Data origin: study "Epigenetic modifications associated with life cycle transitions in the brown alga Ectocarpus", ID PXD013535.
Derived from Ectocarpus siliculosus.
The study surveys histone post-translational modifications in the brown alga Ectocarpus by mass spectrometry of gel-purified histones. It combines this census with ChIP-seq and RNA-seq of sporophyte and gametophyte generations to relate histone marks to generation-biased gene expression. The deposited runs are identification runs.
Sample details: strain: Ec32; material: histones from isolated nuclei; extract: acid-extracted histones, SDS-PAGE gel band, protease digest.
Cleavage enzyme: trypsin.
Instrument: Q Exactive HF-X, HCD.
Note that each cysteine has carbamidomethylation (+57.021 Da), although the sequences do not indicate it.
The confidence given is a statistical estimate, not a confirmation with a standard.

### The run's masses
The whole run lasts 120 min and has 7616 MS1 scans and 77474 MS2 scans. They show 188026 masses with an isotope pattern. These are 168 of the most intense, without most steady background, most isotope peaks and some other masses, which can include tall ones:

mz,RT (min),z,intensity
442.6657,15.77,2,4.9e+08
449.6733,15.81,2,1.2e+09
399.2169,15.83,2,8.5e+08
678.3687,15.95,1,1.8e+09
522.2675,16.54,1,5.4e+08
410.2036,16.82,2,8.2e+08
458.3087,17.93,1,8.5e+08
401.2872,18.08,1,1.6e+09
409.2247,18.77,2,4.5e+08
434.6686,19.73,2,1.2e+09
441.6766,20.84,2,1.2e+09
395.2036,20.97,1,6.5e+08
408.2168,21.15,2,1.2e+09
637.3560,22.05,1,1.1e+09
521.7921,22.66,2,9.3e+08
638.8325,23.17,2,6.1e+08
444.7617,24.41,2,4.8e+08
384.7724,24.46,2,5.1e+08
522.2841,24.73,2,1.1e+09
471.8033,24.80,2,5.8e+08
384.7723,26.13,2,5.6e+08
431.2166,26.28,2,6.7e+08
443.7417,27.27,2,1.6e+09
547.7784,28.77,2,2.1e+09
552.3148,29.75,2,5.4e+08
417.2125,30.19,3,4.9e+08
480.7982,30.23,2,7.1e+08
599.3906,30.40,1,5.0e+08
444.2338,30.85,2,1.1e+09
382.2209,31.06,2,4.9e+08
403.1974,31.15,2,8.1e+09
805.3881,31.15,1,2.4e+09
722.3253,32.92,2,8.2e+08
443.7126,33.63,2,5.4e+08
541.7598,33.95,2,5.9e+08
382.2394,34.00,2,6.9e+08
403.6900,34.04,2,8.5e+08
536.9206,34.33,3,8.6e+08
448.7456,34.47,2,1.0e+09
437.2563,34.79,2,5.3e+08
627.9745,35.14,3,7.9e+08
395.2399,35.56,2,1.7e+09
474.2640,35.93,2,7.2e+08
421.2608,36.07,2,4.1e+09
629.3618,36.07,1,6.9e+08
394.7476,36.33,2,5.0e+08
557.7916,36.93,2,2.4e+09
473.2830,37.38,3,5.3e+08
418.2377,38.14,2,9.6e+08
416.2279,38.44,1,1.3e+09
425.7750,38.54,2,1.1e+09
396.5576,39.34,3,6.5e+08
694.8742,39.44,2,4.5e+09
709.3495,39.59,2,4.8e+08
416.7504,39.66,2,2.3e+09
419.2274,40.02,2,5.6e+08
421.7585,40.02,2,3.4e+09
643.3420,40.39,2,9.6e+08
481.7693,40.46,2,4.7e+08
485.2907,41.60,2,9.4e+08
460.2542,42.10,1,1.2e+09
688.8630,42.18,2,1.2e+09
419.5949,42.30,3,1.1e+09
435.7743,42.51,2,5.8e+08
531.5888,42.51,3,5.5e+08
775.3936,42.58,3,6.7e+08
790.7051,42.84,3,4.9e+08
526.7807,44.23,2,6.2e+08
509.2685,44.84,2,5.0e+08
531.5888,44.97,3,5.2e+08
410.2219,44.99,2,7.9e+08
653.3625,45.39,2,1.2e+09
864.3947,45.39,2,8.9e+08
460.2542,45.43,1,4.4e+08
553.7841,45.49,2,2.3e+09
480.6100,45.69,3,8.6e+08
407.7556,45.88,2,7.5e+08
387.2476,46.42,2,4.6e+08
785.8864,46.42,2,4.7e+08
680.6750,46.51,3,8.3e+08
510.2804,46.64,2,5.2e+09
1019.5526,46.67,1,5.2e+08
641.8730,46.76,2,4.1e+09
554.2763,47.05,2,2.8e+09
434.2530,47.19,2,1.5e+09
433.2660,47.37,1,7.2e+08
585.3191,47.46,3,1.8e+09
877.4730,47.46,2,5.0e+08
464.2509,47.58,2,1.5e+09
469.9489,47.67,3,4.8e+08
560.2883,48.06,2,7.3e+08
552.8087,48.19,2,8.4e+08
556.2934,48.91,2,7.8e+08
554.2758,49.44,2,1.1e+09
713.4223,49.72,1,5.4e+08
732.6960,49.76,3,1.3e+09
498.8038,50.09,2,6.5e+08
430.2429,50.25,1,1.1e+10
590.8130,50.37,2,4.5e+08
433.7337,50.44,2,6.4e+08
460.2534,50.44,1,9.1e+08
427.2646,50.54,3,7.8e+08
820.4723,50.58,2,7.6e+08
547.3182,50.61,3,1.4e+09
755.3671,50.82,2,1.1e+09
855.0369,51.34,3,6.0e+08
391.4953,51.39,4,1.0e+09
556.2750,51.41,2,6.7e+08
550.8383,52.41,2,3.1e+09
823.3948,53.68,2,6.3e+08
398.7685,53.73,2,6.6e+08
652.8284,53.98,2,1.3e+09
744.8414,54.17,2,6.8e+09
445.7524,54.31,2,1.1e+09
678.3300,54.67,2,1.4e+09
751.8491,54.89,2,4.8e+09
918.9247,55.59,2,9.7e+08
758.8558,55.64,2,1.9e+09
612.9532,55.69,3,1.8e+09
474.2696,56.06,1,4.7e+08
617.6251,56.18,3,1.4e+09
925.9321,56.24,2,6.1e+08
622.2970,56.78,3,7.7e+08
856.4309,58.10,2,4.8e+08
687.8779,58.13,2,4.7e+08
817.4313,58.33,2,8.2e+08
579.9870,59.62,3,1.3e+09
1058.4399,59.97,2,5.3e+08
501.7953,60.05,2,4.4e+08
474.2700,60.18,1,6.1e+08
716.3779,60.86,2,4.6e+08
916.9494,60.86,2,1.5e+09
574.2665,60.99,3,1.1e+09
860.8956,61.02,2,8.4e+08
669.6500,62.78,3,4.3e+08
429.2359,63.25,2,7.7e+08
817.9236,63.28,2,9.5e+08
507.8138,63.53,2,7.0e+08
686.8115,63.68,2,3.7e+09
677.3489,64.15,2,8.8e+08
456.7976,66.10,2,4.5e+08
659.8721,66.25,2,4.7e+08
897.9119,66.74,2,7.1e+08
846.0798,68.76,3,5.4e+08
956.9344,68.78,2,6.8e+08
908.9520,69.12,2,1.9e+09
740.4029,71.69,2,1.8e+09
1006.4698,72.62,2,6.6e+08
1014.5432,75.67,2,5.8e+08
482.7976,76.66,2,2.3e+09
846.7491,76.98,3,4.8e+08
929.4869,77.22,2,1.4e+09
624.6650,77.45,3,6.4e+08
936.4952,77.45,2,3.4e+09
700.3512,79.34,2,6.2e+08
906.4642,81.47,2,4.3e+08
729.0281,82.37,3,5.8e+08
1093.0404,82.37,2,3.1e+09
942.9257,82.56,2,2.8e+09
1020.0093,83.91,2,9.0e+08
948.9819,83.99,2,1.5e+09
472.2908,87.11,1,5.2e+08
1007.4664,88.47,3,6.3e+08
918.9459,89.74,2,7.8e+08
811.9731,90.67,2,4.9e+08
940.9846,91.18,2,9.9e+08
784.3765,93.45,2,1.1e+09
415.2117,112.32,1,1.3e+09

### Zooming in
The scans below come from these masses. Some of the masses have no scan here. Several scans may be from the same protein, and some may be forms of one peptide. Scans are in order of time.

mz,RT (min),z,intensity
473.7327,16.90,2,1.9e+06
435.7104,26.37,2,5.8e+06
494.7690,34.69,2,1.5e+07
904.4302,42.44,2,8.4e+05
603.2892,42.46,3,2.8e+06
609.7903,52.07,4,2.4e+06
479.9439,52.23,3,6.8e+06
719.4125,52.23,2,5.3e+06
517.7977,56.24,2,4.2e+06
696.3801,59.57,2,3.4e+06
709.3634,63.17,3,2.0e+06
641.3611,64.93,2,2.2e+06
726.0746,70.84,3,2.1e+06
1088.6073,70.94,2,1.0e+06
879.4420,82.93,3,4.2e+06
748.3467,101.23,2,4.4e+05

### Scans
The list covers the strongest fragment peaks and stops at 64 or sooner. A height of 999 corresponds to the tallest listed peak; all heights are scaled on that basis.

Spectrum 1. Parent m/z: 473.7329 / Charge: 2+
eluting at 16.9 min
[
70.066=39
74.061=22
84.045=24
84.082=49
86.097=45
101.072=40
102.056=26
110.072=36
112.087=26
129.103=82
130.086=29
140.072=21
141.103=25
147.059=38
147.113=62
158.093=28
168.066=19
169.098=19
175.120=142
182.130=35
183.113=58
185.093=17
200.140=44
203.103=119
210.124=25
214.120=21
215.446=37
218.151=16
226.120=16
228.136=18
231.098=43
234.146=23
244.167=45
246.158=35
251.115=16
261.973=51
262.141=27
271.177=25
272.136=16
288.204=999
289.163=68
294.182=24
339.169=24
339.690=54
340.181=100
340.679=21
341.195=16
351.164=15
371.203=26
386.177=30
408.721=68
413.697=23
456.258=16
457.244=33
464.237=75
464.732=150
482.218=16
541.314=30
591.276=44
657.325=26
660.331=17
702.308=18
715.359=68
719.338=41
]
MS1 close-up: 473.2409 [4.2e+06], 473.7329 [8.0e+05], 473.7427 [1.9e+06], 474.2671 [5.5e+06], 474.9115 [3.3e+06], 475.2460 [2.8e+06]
Peak annotations: y1 +R = 175.120; y2 +A = 246.158; y5 +SEE = 591.276; y6 +Q = 719.338; b2 +QV = 228.136; y1-NH3 = 158.093; y6-NH3 = 702.308; y6-H2O 2+ = 351.164; b2-H2O = 210.124; b3-NH3 = 339.169; a1 = 101.072; a2 = 200.140; parent-H2O 2+ = 464.732; imm E-H2O = 84.045; imm E = 102.056; imm R-NH3 = 112.087
Putative IDs:
1) QVQSEEAR - high
Protein: Rab5, RAB family GTPase (Rab5, D7FJC7)

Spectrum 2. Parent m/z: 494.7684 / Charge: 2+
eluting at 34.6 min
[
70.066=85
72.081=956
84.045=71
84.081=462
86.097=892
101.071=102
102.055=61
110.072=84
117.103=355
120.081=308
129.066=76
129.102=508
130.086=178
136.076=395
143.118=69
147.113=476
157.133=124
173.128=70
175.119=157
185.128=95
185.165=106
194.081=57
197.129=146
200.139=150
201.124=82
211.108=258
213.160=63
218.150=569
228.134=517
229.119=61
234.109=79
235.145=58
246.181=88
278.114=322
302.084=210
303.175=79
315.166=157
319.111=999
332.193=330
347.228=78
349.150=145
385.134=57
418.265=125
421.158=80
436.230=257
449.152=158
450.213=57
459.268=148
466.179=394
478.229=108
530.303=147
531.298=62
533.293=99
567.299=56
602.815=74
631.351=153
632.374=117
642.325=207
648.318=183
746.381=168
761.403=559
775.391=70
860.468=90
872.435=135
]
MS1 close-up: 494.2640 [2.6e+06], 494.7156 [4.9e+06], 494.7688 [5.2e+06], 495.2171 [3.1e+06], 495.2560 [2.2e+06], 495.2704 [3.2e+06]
Peak annotations: y1 +K = 147.113; y2 +V = 246.181; y3 +T = 347.228; y4 +A = 418.265; y5 +D = 533.293; y6 +D = 648.318; y7 +L = 761.403; b2 +VQ = 228.134; y1-H2O = 129.102; y1-NH3 = 130.086; y4-NH3 2+ = 201.124; y8-NH3 = 872.435; y8-H2O 2+ = 436.230; b2-NH3 = 211.108; a2 = 200.139; imm V = 72.081; imm Q-NH3 = 84.045; imm K-NH3 = 84.081; imm L/I = 86.097; imm Q = 101.071
Putative IDs:
1) VQLDDATVK - high
Protein: Rab5, RAB family GTPase (Rab5, D7FJC7)

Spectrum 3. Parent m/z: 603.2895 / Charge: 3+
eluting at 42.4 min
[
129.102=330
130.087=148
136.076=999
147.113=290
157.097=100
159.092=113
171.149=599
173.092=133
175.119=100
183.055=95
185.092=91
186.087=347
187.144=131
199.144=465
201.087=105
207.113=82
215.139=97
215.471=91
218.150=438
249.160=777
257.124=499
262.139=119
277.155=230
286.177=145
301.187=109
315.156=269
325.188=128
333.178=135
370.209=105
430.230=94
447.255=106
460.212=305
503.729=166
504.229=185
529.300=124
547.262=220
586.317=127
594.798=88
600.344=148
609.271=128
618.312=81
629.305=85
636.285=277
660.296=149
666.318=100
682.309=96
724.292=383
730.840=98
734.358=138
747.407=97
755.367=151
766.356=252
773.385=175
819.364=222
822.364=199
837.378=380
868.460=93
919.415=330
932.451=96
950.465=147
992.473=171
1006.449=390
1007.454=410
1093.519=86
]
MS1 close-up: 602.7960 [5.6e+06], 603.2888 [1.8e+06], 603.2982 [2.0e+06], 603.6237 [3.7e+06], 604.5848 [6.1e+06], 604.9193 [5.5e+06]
Peak annotations: y1 +K = 147.113; y2 +A = 218.150; y6 = 682.309; y7 +H = 819.364; y8 +I = 932.451; y12 2+ = 666.318; y13 2+ +E = 730.840; y14 2+ +A = 766.356; b2 +LY = 277.155; y1-H2O = 129.102; y1-NH3 = 130.087; y6-CH4SO = 618.312; y7-CH4SO = 755.367; y14-CH4SO 2+ = 734.358; a2 = 249.160; imm Y = 136.076
Putative IDs:
1) LYAEDNGLIHM[Oxidation]ETSAK - high
Protein: Rab5, RAB family GTPase (Rab5, D7FJC7)
Probable co-eluting peptide: VVSPWSSEDAK, charge 2, m/z 602.80; its peaks: b2 = 199.144; b3 = 286.177; y3 = 333.178; y6 = 636.285; y7 = 822.364; y8 = 919.415; y9 = 1006.449

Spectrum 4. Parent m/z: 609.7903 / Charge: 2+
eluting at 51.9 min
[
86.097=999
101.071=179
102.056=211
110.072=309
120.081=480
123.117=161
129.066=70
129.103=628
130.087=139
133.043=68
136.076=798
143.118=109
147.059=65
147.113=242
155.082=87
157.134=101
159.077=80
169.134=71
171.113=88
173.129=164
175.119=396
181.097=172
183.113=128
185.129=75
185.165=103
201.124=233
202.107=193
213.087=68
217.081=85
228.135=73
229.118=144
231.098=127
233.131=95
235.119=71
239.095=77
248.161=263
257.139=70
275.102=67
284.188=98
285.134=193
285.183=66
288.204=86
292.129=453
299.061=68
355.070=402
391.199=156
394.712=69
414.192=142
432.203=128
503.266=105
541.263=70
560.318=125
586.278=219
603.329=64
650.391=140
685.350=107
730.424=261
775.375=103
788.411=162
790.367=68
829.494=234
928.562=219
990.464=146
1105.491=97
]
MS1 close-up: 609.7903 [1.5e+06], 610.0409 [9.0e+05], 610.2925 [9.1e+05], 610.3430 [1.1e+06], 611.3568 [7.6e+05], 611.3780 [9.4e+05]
Peak annotations: y1 +R = 175.119; y4 +EIW = 603.329; y6 +GD = 775.375; y9 +GGT = 990.464; y10 +D = 1105.491; b2 +LD = 229.118; a2 = 201.124; imm L/I = 86.097; imm E = 102.056
Putative IDs:
1) LDGGTGDEIWR - high
Protein: Uncharacterized protein (Esi_0149_0082, D7FKX8)
Probable co-eluting peptide: HFFPGVQM[Oxidation]LSEETEPEKADTK, charge 4, m/z 609.79; its peaks: y1 = 147.113; y2 = 248.161; b2 = 285.134; b3 = 432.203; b5 = 586.278; b6 = 685.350; y7 = 788.411

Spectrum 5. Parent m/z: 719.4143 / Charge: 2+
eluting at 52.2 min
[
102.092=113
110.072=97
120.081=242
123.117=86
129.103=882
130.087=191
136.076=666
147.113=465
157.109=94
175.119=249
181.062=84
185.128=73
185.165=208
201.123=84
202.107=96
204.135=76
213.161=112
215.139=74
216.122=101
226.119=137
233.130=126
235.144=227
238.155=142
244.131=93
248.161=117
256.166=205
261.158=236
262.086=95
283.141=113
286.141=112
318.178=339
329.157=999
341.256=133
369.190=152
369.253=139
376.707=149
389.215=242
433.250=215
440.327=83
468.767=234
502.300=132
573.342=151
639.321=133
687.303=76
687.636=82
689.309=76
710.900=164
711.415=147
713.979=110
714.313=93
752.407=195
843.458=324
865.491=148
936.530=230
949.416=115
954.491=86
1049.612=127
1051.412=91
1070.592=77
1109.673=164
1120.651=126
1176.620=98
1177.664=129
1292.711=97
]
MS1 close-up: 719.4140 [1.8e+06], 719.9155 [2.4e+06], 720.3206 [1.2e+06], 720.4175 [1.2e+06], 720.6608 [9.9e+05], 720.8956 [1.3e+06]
Peak annotations: y1 +K = 147.113; y2 +N = 261.158; y3 +G = 318.178; y4 +A = 389.215; y5 +L = 502.300; y6 +A = 573.342; y11 = 1109.673; b3 +RGD = 329.157; b6 +PNV = 639.321; b7 +I = 752.407; b7 2+ = 376.707; b8 +I = 865.491; b8 2+ = 433.250; b9 +A = 936.530; b9 2+ = 468.767; b10 +L = 1049.612; b11 +A = 1120.651; b12 +G = 1177.664; y1-H2O = 129.103; y1-NH3 = 130.087; y2-NH3 = 244.131; parent-NH3 2+ = 710.900; internal IA = 185.128; internal VI-CO = 185.165; internal VI = 213.161; internal ALA = 256.166; internal IALA = 369.253
Putative IDs:
1) RGDPNVIIALAGNK - high
Protein: Rab5, RAB family GTPase (Rab5, D7FJC7)

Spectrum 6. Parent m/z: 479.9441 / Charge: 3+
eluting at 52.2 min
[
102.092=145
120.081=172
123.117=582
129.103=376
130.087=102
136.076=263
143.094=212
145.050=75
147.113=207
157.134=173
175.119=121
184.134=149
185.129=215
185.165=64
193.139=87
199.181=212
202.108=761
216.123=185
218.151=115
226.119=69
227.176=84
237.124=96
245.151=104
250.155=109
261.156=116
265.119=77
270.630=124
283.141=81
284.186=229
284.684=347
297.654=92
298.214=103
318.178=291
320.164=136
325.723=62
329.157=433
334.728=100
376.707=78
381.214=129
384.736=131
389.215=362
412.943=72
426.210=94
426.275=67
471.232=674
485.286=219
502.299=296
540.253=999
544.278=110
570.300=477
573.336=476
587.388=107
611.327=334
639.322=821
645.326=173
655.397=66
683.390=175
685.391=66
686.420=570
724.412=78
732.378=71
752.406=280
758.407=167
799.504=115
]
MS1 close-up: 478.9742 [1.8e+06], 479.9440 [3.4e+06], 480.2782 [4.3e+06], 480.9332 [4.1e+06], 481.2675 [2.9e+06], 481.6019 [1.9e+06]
The same neutral mass as scan 5, in a different charge state and at about the same time. Shared peaks include that scan's b7, b7 2+, y1, y2, y3, y4, y5 and y6.
Peak annotations: y1 +K = 147.113; y2 +N = 261.156; y3 +G = 318.178; y4 +A = 389.215; y5 +L = 502.299; y6 +A = 573.336; y7 +I = 686.420; y8 +I = 799.504; b3 +RGD = 329.157; b4 +P = 426.210; b5 +N = 540.253; b5 2+ = 270.630; b6 +V = 639.322; b6 2+ = 320.164; b7 +I = 752.406; b7 2+ = 376.707; y1-H2O = 129.103; y1-NH3 = 130.087; a6 = 611.327; a7 = 724.412; internal IIA = 298.214
Putative IDs:
1) RGDPNVIIALAGNK - high
Protein: Rab5, RAB family GTPase (Rab5, D7FJC7)
Probable co-eluting peptide: RAGADVILTYYAK, charge 3, m/z 480.93; its peaks: y2 = 218.151; y3 = 381.214; b5 = 471.232; y4 = 544.278; b6 = 570.300; y5 = 645.326; b7 = 683.390; y6 = 758.407

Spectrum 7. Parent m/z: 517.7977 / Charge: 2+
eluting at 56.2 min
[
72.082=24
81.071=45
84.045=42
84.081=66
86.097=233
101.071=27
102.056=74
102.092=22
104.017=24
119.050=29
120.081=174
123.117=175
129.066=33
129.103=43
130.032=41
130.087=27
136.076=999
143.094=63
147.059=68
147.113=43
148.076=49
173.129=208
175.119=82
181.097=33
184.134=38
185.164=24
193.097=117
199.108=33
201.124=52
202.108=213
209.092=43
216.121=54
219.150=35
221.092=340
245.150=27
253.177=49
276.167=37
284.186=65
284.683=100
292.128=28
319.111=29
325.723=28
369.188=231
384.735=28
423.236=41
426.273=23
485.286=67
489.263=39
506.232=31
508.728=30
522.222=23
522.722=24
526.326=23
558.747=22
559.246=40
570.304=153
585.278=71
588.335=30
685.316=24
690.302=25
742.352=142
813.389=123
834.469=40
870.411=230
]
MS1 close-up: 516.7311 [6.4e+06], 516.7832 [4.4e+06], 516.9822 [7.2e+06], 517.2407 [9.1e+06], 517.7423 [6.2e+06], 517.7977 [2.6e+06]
Peak annotations: y1 +K = 147.113; y5 = 588.335; y7 +FV = 834.469; b2 +SI = 201.124; y1-H2O = 129.103; y1-NH3 = 130.087; a2 = 173.129; imm V = 72.082; imm E-H2O = 84.045; imm K-NH3 = 84.081; imm L/I = 86.097; imm Q = 101.071; imm E = 102.056; imm F = 120.081
Putative IDs:
1) SIFVEIAQK - fairly high
Protein: Rab5, RAB family GTPase (Rab5, D7FJC7)

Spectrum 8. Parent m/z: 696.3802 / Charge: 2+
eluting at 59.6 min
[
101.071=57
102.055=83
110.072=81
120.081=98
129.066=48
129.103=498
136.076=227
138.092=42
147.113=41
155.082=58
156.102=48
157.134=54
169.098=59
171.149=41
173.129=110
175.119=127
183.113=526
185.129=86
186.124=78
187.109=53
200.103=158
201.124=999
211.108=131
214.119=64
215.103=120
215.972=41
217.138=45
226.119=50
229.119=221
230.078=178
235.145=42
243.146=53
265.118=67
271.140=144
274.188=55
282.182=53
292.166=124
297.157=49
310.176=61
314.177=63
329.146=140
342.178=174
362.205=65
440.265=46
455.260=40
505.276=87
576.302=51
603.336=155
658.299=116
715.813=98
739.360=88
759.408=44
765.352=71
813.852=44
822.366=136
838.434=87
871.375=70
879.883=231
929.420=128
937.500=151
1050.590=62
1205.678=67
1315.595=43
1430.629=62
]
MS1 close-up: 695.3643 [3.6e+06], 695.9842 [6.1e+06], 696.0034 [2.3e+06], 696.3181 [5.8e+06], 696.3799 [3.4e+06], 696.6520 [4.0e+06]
Peak annotations: y1 +K = 147.113; y3 +TN = 362.205; y5 +DV = 576.302; y6 +Y = 739.360; y7 +V = 838.434; y8 +V = 937.500; y9 +I = 1050.590; b2 +GA = 129.066; b3 +A = 200.103; b4 +A = 271.140; b5 +A = 342.178; b6 +I = 455.260; y1-H2O = 129.103; y2-H2O = 243.146; a2 = 101.071; imm Y = 136.076
Putative IDs:
1) GAAAAIVVYDVTNK - high
Protein: Rab5, RAB family GTPase (Rab5, D7FJC7)

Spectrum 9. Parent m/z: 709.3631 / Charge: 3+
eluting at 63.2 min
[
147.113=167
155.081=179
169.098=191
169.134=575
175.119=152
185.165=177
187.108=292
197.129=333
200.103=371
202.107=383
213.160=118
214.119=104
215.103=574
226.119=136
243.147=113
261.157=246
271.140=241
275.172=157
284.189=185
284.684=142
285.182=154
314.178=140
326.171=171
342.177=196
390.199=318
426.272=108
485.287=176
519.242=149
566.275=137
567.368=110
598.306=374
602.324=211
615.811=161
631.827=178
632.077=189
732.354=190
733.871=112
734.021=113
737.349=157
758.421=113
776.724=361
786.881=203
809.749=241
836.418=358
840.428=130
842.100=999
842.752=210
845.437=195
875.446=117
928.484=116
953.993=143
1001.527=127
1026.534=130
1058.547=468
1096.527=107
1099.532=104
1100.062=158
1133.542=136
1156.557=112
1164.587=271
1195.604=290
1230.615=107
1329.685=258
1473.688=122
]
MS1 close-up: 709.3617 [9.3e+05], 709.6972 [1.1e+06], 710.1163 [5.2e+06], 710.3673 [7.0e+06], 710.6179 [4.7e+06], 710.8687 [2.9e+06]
Relative to scan 8, this peptide measures about 734.32 Da heavier. The peaks in common include that scan's b3, b4, b5 and y1. Shifted by that mass: that scan's y3 to 1096.527 (y10 here), y6 to 1473.688 (y13 here).
Peak annotations: y1 +K = 147.113; y3 +GA = 275.172; y4 +N[Deamidated] = 390.199; y10 = 1096.527; y11 +V = 1195.604; y11 2+ = 598.306; y13 +YD = 1473.688; y13 2+ = 737.349; y14 2+ +V = 786.881; y15 2+ +V = 836.418; y17 2+ +AI = 928.484; b3 +GAA = 200.103; b4 +A = 271.140; b5 +A = 342.177; a4 = 243.147; internal AAA = 214.119
Putative IDs:
1) GAAAAIVVYDVTNKESFN[Deamidated]GAK - high
Protein: Rab5, RAB family GTPase (Rab5, D7FJC7)

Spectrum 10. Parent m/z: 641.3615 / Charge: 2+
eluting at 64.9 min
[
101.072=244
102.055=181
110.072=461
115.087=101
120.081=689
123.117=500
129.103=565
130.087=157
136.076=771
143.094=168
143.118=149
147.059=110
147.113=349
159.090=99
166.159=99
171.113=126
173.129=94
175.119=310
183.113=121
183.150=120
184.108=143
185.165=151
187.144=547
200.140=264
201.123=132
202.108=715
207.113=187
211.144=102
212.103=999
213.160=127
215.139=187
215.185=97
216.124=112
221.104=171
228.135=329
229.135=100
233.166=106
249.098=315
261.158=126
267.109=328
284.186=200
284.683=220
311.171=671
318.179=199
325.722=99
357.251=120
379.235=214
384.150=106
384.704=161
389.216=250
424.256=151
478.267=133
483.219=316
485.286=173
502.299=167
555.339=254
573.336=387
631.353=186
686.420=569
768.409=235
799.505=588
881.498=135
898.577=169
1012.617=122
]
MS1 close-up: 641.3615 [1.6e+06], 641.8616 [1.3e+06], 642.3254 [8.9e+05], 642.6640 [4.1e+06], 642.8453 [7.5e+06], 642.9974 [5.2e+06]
Against scan 6, this peptide measures about 156.10 Da lighter. Shared peaks include scan 6's y1, y2, y3, y4, y5, y6, y7 and y8. Shifted by that mass: scan 6's b5 to 384.150 (b4 here), b6 to 483.219 (b5 here).
Peak annotations: y1 +K = 147.113; y2 +N = 261.158; y3 +G = 318.179; y4 +A = 389.216; y5 +L = 502.299; y6 +A = 573.336; y7 +I = 686.420; y8 +I = 799.505; y9 +V = 898.577; y10 +N = 1012.617; y11 2+ +P = 555.339; b4 = 384.150; b5 +V = 483.219; y1-H2O = 129.103; y1-NH3 = 130.087; internal PNV = 311.171; internal PNVI = 424.256
Putative IDs:
1) GDPNVIIALAGNK - high
Protein: Rab5, RAB family GTPase (Rab5, D7FJC7)

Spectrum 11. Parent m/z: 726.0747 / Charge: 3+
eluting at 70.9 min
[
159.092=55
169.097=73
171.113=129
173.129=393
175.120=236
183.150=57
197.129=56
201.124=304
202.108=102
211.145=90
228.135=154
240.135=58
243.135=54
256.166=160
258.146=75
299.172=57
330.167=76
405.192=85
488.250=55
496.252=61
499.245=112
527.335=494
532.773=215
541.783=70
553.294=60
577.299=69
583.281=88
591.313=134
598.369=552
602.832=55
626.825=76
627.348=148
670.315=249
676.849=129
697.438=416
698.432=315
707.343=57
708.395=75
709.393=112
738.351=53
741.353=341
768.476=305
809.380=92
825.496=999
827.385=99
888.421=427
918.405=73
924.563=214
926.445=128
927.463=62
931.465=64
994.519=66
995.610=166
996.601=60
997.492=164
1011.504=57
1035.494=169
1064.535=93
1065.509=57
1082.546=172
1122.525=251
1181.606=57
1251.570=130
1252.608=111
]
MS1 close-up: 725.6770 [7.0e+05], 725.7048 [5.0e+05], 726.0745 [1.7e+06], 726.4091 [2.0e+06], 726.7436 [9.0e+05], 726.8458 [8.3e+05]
Peak annotations: y1 +R = 175.120; y5 = 527.335; y6 +A = 598.369; y7 +V = 697.438; y8 +A = 768.476; y9 +G = 825.496; y10 +V = 924.563; y11 +A = 995.610; b3 +AAL = 256.166; b6 +PAE = 553.294; b10 = 1011.504; b11 +A = 1082.546; b12 +V = 1181.606; b11-H2O = 1064.535; internal AVG = 228.135; internal APA = 240.135; internal AVGA = 299.172
Putative IDs:
1) AALPAEQQTTAVAVGAVAPAIAR - high
Protein: Uncharacterized protein (Esi_0166_0006, D7FMA1)
Probable co-eluting peptide: SLESFFASSASYR, charge 2, m/z 726.34; its peaks: b2 = 201.124; b3 = 330.167; y4 = 496.252; y5 = 583.281; y6 = 670.315; y7 = 741.353; y8 = 888.421; y9 = 1035.494; y10 = 1122.525; y11 = 1251.570

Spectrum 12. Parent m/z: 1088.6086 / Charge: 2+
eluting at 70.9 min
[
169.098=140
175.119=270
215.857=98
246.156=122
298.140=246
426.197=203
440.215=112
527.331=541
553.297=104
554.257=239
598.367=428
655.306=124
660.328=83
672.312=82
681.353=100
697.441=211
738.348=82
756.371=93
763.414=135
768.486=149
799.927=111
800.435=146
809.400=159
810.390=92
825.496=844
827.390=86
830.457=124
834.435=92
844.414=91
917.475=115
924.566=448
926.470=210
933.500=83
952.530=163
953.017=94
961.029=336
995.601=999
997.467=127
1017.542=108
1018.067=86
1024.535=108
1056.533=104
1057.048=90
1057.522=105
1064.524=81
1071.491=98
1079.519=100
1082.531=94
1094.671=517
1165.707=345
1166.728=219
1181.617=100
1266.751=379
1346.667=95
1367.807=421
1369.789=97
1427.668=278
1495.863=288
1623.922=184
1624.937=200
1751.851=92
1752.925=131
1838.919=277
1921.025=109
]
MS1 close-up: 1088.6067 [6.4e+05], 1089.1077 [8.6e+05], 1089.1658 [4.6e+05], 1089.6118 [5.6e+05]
Same neutral mass as scan 11, at another charge and at about the same time. Recurring here: scan 11's b12, y1, y5, y6, y7, y9, y10 and y11.
Peak annotations: y1 +R = 175.119; y2 +A = 246.156; y5 +PAI = 527.331; y6 +A = 598.367; y7 +V = 697.441; y9 +GA = 825.496; y10 +V = 924.566; y11 +A = 995.601; y12 +V = 1094.671; y13 +A = 1165.707; y14 +T = 1266.751; y15 +T = 1367.807; y16 +Q = 1495.863; y17 +Q = 1623.922; y20 2+ +PAE = 961.029; b6 = 553.297; b7 +Q = 681.353; b12 = 1181.617; internal PA = 169.098; internal PAE = 298.140; internal PAEQ = 426.197; internal PAEQQ = 554.257; internal PAEQQT = 655.306; y17 iso1 = 1624.937
Putative IDs:
1) AALPAEQQTTAVAVGAVAPAIAR - high
Protein: Uncharacterized protein (Esi_0166_0006, D7FMA1)

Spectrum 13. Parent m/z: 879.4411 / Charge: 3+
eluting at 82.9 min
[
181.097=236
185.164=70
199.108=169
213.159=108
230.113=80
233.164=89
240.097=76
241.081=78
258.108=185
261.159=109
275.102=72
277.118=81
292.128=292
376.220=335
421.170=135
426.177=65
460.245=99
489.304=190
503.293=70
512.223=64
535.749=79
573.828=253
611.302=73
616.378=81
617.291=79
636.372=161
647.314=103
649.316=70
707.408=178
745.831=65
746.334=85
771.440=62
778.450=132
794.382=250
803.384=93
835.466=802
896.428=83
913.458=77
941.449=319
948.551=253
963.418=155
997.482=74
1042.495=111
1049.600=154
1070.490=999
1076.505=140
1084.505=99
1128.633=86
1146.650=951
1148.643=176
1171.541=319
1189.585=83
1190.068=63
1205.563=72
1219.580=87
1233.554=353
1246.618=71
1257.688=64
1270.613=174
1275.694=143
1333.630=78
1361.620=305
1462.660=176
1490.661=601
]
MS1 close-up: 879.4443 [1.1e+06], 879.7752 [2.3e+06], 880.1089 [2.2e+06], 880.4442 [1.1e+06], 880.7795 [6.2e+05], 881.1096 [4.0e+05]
Peak annotations: y3 +TQK = 376.220; y4 +L = 489.304; y5 +F = 636.372; y6 +A = 707.408; y7 +A = 778.450; y8 +G = 835.466; y9 +I = 948.551; y10 +T = 1049.600; y11 +P = 1146.650; y11 2+ = 573.828; y12 +E = 1275.694; b5 = 647.314; b6 +F = 794.382; b7 +F = 941.449; b8 +E = 1070.490; b8 2+ = 535.749; b9 +Y = 1233.554; b10 +Q = 1361.620; b11 +E = 1490.661; b11 2+ = 745.831; y11-H2O = 1128.633; y12-H2O = 1257.688; y16-NH3 2+ = 913.458; a8 = 1042.495; a9 = 1205.563; a11 = 1462.660; internal PT-H2O = 181.097; internal PT = 199.108; internal TQ = 230.113; internal FL-CO = 233.164; internal QE-H2O = 240.097; internal QE = 258.108; internal FL = 261.159; internal EF = 277.118; internal YQ = 292.128; internal EYQ = 421.170; b11 2+ iso1 = 746.334
Putative IDs:
1) FVRDEFFEYQEPTIGAAFLTQK - high
Protein: Rab5, RAB family GTPase (Rab5, D7FJC7)
Probable co-eluting peptide: APVEDVALCWWQAGR, charge 2, m/z 879.43; its peaks: b6 = 611.302; y7 = 963.418; y8 = 1076.505; y10 = 1246.618

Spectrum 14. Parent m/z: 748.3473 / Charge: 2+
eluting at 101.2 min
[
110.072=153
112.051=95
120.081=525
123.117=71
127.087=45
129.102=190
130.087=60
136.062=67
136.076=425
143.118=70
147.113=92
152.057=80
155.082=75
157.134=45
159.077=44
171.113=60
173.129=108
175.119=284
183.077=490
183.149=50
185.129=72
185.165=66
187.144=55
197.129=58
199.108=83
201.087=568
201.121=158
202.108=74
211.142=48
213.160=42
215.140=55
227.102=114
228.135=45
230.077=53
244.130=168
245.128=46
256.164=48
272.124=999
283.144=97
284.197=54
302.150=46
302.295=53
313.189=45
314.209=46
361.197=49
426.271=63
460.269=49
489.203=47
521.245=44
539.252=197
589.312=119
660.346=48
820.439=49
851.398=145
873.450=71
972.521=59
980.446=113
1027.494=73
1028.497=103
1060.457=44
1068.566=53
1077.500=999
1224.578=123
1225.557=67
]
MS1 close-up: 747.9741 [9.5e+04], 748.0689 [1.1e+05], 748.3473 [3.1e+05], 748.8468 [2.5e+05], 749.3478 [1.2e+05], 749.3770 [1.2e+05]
Peak annotations: y1 +R = 175.119; y2 +W = 361.197; y3 +V = 460.269; y4 +E = 589.312; y6 +FD = 851.398; y7 +E = 980.446; y8 +P = 1077.500; y8 2+ = 539.252; y9 +F = 1224.578; b2 +[Acetyl]-SA = 201.087; b3 +A = 272.124; y8-NH3 = 1060.457; b2-H2O = 183.077; a3 = 244.130; internal PE-CO = 199.108; internal PE = 227.102; internal FP = 245.128; imm F = 120.081
Putative IDs:
1) [Acetyl]-SAAFPEFDEVWR - high
Protein: Uncharacterized protein (Esi_0149_0082, D7FKX8)

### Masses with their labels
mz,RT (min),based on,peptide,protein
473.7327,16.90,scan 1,QVQSEEAR,Rab5
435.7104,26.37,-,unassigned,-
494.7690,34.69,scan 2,VQLDDATVK,Rab5
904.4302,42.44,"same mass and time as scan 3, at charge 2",LYAEDNGLIHM[Oxidation]ETSAK,Rab5
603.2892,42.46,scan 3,LYAEDNGLIHM[Oxidation]ETSAK,Rab5
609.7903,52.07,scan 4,LDGGTGDEIWR,Uncharacterized protein (D7FKX8)
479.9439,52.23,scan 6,RGDPNVIIALAGNK,Rab5
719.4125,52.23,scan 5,RGDPNVIIALAGNK,Rab5
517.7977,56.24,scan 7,SIFVEIAQK,Rab5
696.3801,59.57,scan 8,GAAAAIVVYDVTNK,Rab5
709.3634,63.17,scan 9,GAAAAIVVYDVTNKESFN[Deamidated]GAK,Rab5
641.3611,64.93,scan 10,GDPNVIIALAGNK,Rab5
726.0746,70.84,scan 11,AALPAEQQTTAVAVGAVAPAIAR,Uncharacterized protein (D7FMA1)
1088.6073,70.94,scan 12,AALPAEQQTTAVAVGAVAPAIAR,Uncharacterized protein (D7FMA1)
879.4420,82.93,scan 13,FVRDEFFEYQEPTIGAAFLTQK,Rab5
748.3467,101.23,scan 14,[Acetyl]-SAAFPEFDEVWR,Uncharacterized protein (D7FKX8)

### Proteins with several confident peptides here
- Scans 1, 2, 3, 5, 6, 7, 8, 9, 10 and 13: 9 peptides of Rab5, RAB family GTPase (Rab5, D7FJC7). These scans cover residues 28-58, 80-100, 109-122, 130-153 and 160-168 of its 195 residues.
- Scans 4 and 14: 2 peptides of Uncharacterized protein (Esi_0149_0082, D7FKX8). These scans cover residues 2-13 and 127-137 of its 686 residues.